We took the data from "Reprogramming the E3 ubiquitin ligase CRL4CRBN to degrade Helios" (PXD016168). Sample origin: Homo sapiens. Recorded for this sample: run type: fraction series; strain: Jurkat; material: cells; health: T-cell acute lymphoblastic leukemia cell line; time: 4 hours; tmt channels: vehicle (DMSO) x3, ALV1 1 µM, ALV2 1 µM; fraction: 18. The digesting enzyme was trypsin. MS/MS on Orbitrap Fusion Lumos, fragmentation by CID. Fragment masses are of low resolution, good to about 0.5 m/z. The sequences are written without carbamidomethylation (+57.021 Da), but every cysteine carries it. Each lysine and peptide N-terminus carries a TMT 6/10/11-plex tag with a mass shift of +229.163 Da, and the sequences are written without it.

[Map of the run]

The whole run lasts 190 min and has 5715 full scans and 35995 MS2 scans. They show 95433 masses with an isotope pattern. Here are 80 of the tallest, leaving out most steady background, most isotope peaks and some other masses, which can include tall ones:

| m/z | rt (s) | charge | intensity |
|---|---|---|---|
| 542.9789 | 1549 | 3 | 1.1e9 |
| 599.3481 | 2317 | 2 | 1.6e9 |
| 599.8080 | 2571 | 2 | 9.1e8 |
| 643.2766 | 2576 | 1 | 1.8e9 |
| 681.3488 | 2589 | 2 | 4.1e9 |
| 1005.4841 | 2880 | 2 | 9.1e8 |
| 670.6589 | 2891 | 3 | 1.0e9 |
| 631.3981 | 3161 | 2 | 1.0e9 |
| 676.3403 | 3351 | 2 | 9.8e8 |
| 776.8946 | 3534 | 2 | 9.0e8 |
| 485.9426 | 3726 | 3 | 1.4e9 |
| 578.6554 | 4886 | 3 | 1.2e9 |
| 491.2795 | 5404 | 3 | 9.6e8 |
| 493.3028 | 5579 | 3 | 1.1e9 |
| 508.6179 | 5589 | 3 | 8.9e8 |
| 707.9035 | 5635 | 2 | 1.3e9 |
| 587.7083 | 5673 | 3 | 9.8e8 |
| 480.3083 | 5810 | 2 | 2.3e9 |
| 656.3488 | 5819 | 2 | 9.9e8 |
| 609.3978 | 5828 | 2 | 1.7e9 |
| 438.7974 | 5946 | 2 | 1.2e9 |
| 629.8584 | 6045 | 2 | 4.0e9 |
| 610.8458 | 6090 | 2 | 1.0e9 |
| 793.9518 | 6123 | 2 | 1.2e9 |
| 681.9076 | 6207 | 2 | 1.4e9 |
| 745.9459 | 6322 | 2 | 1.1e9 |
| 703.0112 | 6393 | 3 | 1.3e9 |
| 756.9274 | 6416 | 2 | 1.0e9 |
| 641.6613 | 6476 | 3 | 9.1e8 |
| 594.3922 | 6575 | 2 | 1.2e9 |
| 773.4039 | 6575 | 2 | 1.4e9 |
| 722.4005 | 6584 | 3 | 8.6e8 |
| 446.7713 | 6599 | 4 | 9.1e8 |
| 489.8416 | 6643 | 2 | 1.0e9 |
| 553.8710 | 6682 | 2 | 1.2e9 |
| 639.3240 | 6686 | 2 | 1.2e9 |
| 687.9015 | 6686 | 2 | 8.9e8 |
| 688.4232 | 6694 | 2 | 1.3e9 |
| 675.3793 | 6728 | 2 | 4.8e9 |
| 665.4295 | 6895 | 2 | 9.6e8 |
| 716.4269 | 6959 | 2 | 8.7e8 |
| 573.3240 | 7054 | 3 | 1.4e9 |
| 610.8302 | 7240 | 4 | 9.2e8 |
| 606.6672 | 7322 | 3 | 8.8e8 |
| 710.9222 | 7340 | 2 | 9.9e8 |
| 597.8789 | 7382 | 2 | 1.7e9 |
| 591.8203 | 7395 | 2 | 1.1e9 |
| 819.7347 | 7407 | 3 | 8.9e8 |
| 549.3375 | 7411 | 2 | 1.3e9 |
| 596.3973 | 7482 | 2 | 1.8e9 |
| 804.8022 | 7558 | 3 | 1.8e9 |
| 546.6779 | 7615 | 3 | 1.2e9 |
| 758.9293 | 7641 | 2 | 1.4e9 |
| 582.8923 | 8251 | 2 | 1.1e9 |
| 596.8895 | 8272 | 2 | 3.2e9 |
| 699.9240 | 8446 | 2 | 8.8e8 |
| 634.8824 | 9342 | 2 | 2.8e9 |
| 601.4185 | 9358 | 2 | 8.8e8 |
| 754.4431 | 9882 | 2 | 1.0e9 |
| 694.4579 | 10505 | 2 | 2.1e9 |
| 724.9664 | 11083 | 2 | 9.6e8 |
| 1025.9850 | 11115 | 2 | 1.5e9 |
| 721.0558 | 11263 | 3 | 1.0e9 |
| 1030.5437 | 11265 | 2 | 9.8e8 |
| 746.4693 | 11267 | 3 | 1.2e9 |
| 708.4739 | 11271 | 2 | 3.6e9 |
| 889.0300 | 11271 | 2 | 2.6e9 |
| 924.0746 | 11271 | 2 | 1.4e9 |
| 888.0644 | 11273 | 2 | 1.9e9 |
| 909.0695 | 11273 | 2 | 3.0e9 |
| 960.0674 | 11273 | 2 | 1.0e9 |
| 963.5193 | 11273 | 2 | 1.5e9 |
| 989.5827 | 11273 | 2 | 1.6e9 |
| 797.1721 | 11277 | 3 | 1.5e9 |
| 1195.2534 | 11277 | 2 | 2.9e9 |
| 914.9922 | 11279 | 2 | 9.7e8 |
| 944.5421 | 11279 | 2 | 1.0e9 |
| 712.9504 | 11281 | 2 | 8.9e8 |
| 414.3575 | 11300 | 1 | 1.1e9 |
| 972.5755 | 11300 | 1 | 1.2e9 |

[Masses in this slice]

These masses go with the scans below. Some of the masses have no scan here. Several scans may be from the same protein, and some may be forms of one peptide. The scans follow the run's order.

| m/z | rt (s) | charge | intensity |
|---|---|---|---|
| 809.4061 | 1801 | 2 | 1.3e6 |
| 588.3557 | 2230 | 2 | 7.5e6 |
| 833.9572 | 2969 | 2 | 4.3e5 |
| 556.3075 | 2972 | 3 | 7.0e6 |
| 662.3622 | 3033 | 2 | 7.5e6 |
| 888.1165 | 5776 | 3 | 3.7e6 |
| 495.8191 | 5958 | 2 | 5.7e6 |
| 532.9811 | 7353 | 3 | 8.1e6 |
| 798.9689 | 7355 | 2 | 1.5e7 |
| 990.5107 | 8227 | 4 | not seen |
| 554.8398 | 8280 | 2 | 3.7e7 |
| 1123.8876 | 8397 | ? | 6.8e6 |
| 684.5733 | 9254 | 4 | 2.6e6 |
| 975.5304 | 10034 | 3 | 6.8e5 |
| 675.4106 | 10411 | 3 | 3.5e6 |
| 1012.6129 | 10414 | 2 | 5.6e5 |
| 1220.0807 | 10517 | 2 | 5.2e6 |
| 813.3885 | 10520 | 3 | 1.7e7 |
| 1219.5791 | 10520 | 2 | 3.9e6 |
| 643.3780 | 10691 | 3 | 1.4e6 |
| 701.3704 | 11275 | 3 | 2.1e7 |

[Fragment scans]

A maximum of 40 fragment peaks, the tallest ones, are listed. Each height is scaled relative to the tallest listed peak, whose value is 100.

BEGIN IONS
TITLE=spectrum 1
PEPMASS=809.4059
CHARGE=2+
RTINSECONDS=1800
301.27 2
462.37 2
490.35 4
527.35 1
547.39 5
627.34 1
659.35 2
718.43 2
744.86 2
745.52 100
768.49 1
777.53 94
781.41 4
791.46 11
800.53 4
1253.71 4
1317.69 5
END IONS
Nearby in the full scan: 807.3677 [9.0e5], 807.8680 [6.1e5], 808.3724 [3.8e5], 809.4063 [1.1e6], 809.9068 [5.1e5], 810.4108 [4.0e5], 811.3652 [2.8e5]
Assignments: y9 = 1317.69, b1 +A = 301.27, b3 +PE = 527.35, precursor-H2O++ = 800.53
Peptide matches: {"APECTSGM[+15.9949]YK": "60%"}
Protein: Transcription factor 7 (TCF7, P36402), if the peptide is right

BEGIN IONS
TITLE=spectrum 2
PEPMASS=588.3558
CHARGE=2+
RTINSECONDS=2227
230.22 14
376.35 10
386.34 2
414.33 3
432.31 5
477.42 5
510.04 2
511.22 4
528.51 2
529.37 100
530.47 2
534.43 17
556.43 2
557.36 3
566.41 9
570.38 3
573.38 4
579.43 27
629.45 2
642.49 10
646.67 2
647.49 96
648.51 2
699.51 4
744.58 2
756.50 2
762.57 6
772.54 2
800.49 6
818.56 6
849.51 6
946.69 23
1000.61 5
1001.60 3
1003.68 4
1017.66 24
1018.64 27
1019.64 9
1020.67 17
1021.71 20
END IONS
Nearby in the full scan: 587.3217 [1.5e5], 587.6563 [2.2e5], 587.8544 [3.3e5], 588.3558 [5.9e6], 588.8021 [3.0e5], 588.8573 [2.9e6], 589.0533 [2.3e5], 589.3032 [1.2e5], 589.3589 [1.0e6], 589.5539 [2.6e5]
Assignments: y1 +K = 376.35, y2 +T = 477.42, y3 +G = 534.43, y4 +L = 647.49, y5 +D = 762.57, y6 +S = 849.51, b2 +PS = 414.33, b3 +D = 529.37, b4 +L = 642.49, b5 +G = 699.51, b6 +T = 800.49, y4-H2O = 629.45, y5-H2O = 744.58, b3-H2O = 511.22, a2 = 386.34, precursor-H2O++ = 579.43, b3 13C = 530.47, y4 13C = 648.51
Peptide matches: {"PSDLGTK": "99%"}
Protein: Stress-induced-phosphoprotein 1 (STIP1, P31948)

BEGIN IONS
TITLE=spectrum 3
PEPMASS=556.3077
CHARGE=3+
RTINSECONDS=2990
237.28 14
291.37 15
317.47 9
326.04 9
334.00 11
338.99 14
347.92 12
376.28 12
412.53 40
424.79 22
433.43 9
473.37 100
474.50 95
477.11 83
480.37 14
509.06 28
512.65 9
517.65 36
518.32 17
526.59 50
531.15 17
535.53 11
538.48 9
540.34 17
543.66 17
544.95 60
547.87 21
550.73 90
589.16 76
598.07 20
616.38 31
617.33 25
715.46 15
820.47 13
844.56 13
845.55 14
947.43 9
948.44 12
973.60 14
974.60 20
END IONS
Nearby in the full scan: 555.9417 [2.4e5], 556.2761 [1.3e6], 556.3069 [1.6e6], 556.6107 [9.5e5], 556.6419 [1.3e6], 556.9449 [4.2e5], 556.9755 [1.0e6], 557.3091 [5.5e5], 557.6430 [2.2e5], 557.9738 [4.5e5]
Assignments: y5 = 616.38, y6 +V = 715.46, y7 +E = 844.56, y8 +E = 973.60, y9++ +L = 543.66, b2 +LH = 480.37, b3++ +T = 291.37, b4++ +L = 347.92, b5++ +E = 412.53, b6++ +E = 477.11, b7++ +V = 526.59, b7-H2O++ = 517.65, precursor-H2O+++ = 550.73
Peptide matches: {"LHTLEEVNNNVR": "99%"}
Protein: ADP-ribosylation factor-binding protein GGA3 (GGA3, Q9NZ52)

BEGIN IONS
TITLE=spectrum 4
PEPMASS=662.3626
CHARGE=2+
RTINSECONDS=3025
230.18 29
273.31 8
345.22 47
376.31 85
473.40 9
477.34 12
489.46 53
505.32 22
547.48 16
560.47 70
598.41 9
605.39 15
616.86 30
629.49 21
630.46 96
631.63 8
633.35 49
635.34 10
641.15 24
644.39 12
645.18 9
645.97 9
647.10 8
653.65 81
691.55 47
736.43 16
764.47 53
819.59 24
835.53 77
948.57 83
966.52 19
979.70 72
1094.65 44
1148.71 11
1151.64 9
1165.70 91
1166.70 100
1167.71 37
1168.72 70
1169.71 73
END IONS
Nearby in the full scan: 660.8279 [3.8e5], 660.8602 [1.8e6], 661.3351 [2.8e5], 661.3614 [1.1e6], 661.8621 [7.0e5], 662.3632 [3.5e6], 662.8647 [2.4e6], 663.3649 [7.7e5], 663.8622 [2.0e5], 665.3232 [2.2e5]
Assignments: y1 +K = 376.31, y2 +L = 489.46, y3 +A = 560.47, y4 +M = 691.55, y5 +Q = 819.59, y6 +C = 979.70, b1 +D = 345.22, b2 +C = 505.32, b3 +Q = 633.35, b4 +M = 764.47, b5 +A = 835.53, b6 +L = 948.57, a2 = 477.34, a3 = 605.39, a4 = 736.43, precursor-H2O++ = 653.65
Peptide matches: {"DCQMALK": "99%"}
Protein: Mediator of RNA polymerase II transcription subunit 11 (MED11, Q9P086)

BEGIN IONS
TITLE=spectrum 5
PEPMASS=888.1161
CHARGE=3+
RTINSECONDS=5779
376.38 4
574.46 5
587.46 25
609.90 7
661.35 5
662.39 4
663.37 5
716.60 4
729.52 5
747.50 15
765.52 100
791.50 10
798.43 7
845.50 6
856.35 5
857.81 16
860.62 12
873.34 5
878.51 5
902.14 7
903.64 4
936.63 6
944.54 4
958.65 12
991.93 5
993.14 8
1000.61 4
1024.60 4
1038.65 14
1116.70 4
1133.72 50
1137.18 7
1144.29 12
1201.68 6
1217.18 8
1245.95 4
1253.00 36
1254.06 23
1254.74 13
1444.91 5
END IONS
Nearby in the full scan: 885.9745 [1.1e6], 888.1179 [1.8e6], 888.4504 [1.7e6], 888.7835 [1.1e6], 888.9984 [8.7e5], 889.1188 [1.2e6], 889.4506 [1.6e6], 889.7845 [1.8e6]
Assignments: y1 +K = 376.38, y3 +PN = 587.46, y4 +C = 747.50, y5 +L = 860.62, y7 +CI = 1133.72, y10 +PVD = 1444.91, y14++ = 936.63, y15++ +Q = 1000.61, y17++ +CL = 1137.18, b3 +CCL = 663.37, b4 +Q = 791.50, b5 +S = 878.51, b8++ +PSR = 609.90, b11++ +PVD = 765.52, b12++ +C = 845.50, b13++ +I = 902.14, b14++ +L = 958.65, b15++ +C = 1038.65, b17++ +PN = 1144.29, y4-H2O = 729.52, y7-NH3 = 1116.70, b8-NH3 = 1201.68
Peptide matches: {"CCLQSPSRPVDCILCPNK": "99%"}
Protein: Bromodomain and PHD finger-containing protein 3 (BRPF3, Q9ULD4)

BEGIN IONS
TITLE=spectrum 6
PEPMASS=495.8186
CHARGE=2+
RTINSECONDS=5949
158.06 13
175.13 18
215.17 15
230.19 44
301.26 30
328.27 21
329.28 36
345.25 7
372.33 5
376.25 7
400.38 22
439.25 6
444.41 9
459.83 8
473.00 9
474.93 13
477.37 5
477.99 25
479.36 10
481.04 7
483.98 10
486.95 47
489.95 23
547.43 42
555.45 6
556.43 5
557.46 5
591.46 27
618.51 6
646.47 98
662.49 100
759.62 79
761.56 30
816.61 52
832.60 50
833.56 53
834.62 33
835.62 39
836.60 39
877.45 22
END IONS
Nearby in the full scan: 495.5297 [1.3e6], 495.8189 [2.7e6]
Assignments: y1 +R = 175.13, y3 +LG = 345.25, y4 +V = 444.41, y5 +F = 591.46, y6 +A = 662.49, b1 +V = 329.28, b2 +A = 400.38, b3 +F = 547.43, b4 +V = 646.47, b5 +L = 759.62, b6 +G = 816.61, y2-NH3 = 215.17, y3-NH3 = 328.27, a1 = 301.26, a2 = 372.33, a4 = 618.51, precursor-H2O++ = 486.95
Peptide matches: {"VAFVLGR": "99%"}
Protein: Period circadian protein homolog 1 (PER1, O15534)

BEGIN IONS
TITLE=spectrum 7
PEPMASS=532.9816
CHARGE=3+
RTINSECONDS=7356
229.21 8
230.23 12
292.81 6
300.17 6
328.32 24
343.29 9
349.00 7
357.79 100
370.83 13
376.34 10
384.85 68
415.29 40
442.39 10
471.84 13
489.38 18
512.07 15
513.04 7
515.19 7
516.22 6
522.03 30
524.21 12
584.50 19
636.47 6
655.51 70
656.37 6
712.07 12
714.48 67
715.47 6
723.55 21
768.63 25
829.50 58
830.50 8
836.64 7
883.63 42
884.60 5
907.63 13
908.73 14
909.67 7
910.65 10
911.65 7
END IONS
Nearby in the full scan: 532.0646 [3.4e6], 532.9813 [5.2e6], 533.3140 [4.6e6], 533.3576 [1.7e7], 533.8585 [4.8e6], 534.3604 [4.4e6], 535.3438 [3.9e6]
Assignments: y4 = 489.38, y6 +PQ = 714.48, y6++ = 357.79, y7 +D = 829.50, y7++ = 415.29, y8++ +I = 471.84, b1 +L = 343.29, b3 +LQ = 584.50, b3++ = 292.81, b4++ +A = 328.32, b5 +I = 768.63, b5++ = 384.85, b6 +D = 883.63, b6++ = 442.39, b11++ = 712.07, y6-H2O++ = 349.00, b4 or b10++ = 655.51, y6 13C = 715.47, y7 13C = 830.50, b6 13C = 884.60
Peptide matches: {"LLQAIDPQSNIR": "99%"}
Protein: Mediator of RNA polymerase II transcription subunit 26 (MED26, O95402)

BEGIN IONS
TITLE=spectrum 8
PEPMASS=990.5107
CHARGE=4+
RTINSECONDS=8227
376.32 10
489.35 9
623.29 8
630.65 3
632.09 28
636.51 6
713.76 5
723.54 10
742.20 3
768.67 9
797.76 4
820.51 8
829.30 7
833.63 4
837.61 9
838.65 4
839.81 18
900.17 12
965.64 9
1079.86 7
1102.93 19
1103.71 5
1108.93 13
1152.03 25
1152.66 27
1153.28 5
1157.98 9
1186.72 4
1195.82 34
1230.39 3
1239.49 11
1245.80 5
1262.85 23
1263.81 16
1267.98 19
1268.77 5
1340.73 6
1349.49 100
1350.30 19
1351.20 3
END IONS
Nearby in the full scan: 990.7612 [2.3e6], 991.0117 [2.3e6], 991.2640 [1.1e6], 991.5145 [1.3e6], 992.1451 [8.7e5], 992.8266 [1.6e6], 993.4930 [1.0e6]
Assignments: y1 +K = 376.32, y2 +I = 489.35, y3 +F = 636.51, y4 +S = 723.54, y5 +N = 837.61, y6 +Q = 965.64, y9 +PSL = 1262.85, y9++ = 632.09, y10++ +Y = 713.76, y11++ +G = 742.20, y13++ +SS = 829.30, b19++ = 1102.93, b20++ +V = 1152.03, b21++ +S = 1195.82, b22++ +S = 1239.49, b23++ +G = 1267.98, b24++ +Y = 1349.49, y5-NH3 = 820.51, y9-NH3 = 1245.80, b21-H2O++ = 1186.72, b22-H2O++ = 1230.39, y5 13C = 838.65, y9 13C = 1263.81
Peptide matches: {"ASSQPTVSGNTSLTTNHQYVSSGYPSLQNSFIK": "90%"}
Protein: Protein transport protein Sec24A (SEC24A, O95486)

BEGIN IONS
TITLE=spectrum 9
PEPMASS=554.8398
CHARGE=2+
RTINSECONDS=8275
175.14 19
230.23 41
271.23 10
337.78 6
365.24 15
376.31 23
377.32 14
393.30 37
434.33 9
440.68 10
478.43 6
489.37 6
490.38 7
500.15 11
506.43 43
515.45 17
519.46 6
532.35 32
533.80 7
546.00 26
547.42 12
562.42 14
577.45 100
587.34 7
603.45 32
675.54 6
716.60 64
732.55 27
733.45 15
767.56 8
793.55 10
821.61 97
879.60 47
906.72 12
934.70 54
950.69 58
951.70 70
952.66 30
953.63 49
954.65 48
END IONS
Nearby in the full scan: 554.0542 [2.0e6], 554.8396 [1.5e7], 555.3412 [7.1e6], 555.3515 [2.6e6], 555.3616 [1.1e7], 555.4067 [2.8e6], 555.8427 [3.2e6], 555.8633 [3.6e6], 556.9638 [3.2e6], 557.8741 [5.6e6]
Assignments: y1 +R = 175.14, y4 +PFL = 532.35, y5 +A = 603.45, y6 +L = 716.60, b1 +Y = 393.30, b2 +L = 506.43, b3 +A = 577.45, b5 +PF = 821.61, b6 +L = 934.70, y2-NH3 = 271.23, y4-NH3 = 515.45, b2-NH3 = 489.37, a1 = 365.24, a2 = 478.43, a5 = 793.55, a6 = 906.72, precursor-H2O++ = 546.00
Peptide matches: {"YLAPFLR": "98%"}
Protein: CCR4-NOT transcription complex subunit 1 (CNOT1, A5YKK6)

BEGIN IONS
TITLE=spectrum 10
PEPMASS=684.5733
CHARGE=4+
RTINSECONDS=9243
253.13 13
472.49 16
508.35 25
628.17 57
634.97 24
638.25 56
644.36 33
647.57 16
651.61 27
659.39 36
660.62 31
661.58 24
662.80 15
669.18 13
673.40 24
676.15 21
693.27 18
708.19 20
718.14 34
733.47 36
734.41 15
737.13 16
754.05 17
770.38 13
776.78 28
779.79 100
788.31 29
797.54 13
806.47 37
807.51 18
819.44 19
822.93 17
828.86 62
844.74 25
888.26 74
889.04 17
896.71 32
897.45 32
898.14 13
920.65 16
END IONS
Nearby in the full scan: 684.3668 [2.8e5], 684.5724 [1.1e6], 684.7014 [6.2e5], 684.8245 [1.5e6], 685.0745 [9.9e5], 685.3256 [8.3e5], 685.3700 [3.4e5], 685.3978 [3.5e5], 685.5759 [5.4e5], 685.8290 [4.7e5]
Assignments: y2 +PH = 253.13, y5 +MQF = 659.39, y6 +F = 806.47, y11++ = 651.61, y12++ +L = 708.19, y13++ +H = 776.78, y15++ +CQ = 920.65, b2 +DY = 508.35, b4 +PQ = 733.47, b9++ = 718.14, b14+++ = 644.36, b15+++ +F = 693.27, b17+++ +MQ = 779.79, b18+++ +F = 828.86, b12-H2O++ = 844.74, y7++ or y12+++ = 472.49, b4 13C = 734.41, y6 13C = 807.51
Peptide matches: {"DYPQYCQHLASISHFMQFPH": "99%"}
Protein: CCR4-NOT transcription complex subunit 1 (CNOT1, A5YKK6)

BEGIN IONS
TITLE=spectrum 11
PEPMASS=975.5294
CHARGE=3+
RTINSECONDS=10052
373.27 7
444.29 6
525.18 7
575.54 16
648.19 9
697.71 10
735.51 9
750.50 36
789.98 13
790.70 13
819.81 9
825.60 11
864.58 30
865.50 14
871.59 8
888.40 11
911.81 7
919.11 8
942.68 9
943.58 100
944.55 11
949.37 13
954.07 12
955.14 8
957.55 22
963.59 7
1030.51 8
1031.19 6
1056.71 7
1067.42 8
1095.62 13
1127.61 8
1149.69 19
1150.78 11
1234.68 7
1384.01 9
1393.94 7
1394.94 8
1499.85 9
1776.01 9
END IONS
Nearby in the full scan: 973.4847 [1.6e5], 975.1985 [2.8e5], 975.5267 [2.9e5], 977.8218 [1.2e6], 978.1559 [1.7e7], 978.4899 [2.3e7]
Assignments: y5++ = 525.18, y11++ = 819.81, y15++ = 1067.42, y16++ +G = 1095.62, y18++ +YD = 1234.68, b4 = 735.51, y5-H2O = 1030.51
Peptide matches: {"QVYDGFSFIGN[+0.9840]TGPYEVSKK": "30%"}
Protein: Translin-associated protein X (TSNAX, Q99598), if the peptide is right

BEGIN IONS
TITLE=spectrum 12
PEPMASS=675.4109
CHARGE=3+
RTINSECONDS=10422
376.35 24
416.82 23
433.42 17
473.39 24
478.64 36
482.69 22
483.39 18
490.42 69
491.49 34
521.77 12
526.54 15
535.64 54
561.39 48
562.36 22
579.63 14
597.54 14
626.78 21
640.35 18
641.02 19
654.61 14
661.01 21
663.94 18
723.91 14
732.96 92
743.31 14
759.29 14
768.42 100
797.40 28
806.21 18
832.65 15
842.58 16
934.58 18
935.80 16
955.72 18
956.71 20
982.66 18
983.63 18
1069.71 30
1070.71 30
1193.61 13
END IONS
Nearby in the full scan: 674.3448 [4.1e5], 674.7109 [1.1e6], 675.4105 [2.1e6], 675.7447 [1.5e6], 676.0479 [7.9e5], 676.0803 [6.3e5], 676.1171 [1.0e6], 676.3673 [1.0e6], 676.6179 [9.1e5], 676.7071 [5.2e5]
Assignments: y1 +K = 376.35, y2 +N = 490.42, y3 +A = 561.39, y7 = 955.72, y7++ = 478.64, y8++ +S = 521.77, b4 = 654.61, b8 = 982.66, b9 +S = 1069.71, b9++ = 535.64, b11++ +PL = 640.35, y2-NH3 = 473.39, b9-H2O++ = 526.54, b6 or b14++ = 768.42, y3 13C = 562.36
Peptide matches: {"EPVVGGTLSPLALANK": "90%"}
Protein: Period circadian protein homolog 1 (PER1, O15534)

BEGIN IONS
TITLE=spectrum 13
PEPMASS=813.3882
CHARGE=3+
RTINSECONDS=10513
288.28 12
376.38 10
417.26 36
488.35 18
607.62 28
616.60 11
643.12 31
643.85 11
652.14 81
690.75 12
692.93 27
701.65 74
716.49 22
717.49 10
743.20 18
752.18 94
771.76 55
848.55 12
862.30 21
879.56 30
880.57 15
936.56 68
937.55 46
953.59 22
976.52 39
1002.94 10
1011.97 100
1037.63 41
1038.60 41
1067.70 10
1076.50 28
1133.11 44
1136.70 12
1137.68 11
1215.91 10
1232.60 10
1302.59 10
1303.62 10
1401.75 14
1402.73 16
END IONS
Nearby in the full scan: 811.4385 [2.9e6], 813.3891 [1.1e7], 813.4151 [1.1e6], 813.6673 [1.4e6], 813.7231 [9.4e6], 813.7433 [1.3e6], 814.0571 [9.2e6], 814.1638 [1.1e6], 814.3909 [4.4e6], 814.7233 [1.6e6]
Assignments: y2 +IR = 288.28, y3 +E = 417.26, y4 +A = 488.35, y6 +DL = 716.49, y7 +Y = 879.56, y8 +G = 936.56, y9 +T = 1037.63, y10 +V = 1136.70, b10 = 1302.59, b10++ = 652.14, b11 +V = 1401.75, b11++ = 701.65, b12++ +T = 752.18, b14++ +GY = 862.30, b10-H2O++ = 643.12, b12-H2O++ = 743.20, b13-H2O++ = 771.76, y6 13C = 717.49, y7 13C = 880.57, y8 13C = 937.55, b10 13C = 1303.62
Peptide matches: {"FCDSSGNSFAVTGYDLAEIR": "90%"}
Protein: WD repeat-containing protein 54 (WDR54, Q9H977)

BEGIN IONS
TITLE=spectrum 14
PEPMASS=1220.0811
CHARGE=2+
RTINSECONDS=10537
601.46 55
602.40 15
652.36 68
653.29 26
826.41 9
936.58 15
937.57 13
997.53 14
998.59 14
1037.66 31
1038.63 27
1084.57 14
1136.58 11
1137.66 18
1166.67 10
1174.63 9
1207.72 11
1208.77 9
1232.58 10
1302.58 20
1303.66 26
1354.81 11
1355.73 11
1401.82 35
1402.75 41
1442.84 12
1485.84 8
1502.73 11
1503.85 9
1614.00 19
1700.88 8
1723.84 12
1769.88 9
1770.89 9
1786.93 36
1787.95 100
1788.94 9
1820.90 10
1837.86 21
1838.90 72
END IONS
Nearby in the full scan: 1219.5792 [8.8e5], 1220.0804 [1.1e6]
Assignments: y5 = 601.46, y8 +GYD = 936.58, y9 +T = 1037.66, y10 +V = 1136.58, y11 +A = 1207.72, y12 +F = 1354.81, y17 = 1786.93, b3 +FCD = 652.36, b5 +SS = 826.41, b7 +GN = 997.53, b8 +S = 1084.57, b10 +FA = 1302.58, b11 +V = 1401.82, b12 +T = 1502.73, b15 +GYD = 1837.86, y17-NH3 = 1769.88, b12-NH3 = 1485.84, b15-NH3 = 1820.90, y5 13C = 602.40, b3 13C = 653.29, y11 13C = 1208.77, y12 13C = 1355.73, b12 13C = 1503.85, y17-NH3 13C = 1770.89
Peptide matches: {"FCDSSGNSFAVTGYDLAEIR picked at isotope +1": "90%"}
Protein: WD repeat-containing protein 54 (WDR54, Q9H977)

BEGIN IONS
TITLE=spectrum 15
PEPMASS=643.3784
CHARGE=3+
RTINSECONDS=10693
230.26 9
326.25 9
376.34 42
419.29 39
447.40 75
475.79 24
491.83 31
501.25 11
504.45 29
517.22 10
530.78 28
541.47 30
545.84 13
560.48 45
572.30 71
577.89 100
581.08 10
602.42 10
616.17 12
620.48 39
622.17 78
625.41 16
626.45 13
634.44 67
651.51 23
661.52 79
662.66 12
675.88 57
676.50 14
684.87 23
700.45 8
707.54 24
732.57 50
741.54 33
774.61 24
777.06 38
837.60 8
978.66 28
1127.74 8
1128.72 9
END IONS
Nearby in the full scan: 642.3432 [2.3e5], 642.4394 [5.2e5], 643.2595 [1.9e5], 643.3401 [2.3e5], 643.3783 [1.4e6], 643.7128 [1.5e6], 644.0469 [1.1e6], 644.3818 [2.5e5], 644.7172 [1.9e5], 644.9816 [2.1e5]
Assignments: y1 +K = 376.34, y2 +A = 447.40, y3 +L = 560.48, y4 +T = 661.52, y5 +I = 774.61, y7 +GM[+15.9949] = 978.66, b4 = 651.51, b4++ = 326.25, b5 +W = 837.60, b5++ = 419.29, b6++ +L = 475.79, b7++ +G = 504.45, b8++ +M[+15.9949] = 577.89, b9++ +I = 634.44, b10++ +T = 684.87, b11++ +L = 741.54, b12++ +A = 777.06, b9-H2O++ = 625.41, b11-H2O++ = 732.57, y4 13C = 662.66
Peptide matches: {"NLGHWLGM[+15.9949]ITLAK": "99%"}
Protein: CCR4-NOT transcription complex subunit 1 (CNOT1, A5YKK6)

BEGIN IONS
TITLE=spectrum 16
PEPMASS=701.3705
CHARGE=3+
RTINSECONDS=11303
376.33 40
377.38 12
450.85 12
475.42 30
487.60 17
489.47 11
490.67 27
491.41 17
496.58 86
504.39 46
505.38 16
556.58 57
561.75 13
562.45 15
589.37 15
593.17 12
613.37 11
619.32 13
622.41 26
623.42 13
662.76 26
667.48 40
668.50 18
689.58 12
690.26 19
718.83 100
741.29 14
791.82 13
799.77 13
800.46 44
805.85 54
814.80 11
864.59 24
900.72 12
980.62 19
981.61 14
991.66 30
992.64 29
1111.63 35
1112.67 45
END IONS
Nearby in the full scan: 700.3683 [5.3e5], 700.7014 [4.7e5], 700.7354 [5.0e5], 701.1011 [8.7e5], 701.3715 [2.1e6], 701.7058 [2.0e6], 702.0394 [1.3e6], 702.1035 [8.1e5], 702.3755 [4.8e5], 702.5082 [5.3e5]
Assignments: y1 +K = 376.33, y2 +Q = 504.39, y3 +Y = 667.48, y6 +PNL = 991.66, y6++ = 496.58, y7++ +M = 561.75, y8++ +N = 619.32, y10++ +PF = 741.29, b3 +FMN = 622.41, b6 +PFN = 980.62, b7 +M = 1111.63, b7++ = 556.58, b10++ +PNL = 718.83, y2 13C = 505.38, b3 13C = 623.42, y3 13C = 668.50, b6 13C = 981.61
Peptide matches: {"FMNPFNMPNLYQK": "99%"}
Protein: Stress-induced-phosphoprotein 1 (STIP1, P31948)

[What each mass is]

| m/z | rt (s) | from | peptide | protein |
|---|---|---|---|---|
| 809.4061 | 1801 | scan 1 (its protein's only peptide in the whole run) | APECTSGM[+15.9949]YK (uncertain) | TCF7, if the peptide is right (rests on one peptide) |
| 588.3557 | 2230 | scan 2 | PSDLGTK | STIP1 |
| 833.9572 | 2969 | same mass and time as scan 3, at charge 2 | LHTLEEVNNNVR | GGA3 |
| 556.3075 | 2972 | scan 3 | LHTLEEVNNNVR | GGA3 |
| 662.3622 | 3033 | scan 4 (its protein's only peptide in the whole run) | DCQMALK | MED11 (rests on one peptide) |
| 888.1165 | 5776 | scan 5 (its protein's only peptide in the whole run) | CCLQSPSRPVDCILCPNK | BRPF3 (rests on one peptide) |
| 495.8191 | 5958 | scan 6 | VAFVLGR | PER1 |
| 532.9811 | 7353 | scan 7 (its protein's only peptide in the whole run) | LLQAIDPQSNIR | MED26 (rests on one peptide) |
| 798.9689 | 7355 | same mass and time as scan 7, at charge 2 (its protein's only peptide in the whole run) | LLQAIDPQSNIR | MED26 (rests on one peptide) |
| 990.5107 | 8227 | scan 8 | ASSQPTVSGNTSLTTNHQYVSSGYPSLQNSFIK | SEC24A |
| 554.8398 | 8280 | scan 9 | YLAPFLR | CNOT1 |
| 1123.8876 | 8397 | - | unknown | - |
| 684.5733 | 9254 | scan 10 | DYPQYCQHLASISHFMQFPH | CNOT1 |
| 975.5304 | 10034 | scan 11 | QVYDGFSFIGN[+0.9840]TGPYEVSKK (only a guess) | TSNAX, if the peptide is right |
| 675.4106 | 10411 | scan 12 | EPVVGGTLSPLALANK | PER1 |
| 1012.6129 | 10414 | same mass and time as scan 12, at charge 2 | EPVVGGTLSPLALANK | PER1 |
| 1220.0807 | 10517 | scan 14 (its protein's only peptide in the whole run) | FCDSSGNSFAVTGYDLAEIR picked at isotope +1 | WDR54 (rests on one peptide) |
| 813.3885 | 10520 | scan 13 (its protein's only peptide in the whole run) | FCDSSGNSFAVTGYDLAEIR | WDR54 (rests on one peptide) |
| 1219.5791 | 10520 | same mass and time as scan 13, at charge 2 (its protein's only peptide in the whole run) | FCDSSGNSFAVTGYDLAEIR | WDR54 (rests on one peptide) |
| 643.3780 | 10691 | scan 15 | NLGHWLGM[+15.9949]ITLAK | CNOT1 |
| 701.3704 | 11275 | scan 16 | FMNPFNMPNLYQK | STIP1 |

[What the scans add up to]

- Scans 2 and 16: 2 peptides of Stress-induced-phosphoprotein 1 (STIP1, P31948). These scans cover residues 124-136 and 163-169 of its 543 residues.
- Scans 6 and 12: 2 peptides of Period circadian protein homolog 1 (PER1, O15534). These scans cover residues 452-458 and 696-711 of its 1290 residues.
- Scans 9, 10 and 15: 3 peptides of CCR4-NOT transcription complex subunit 1 (CNOT1, A5YKK6). These scans cover residues 967-986, 1194-1206 and 2074-2080 of its 2376 residues.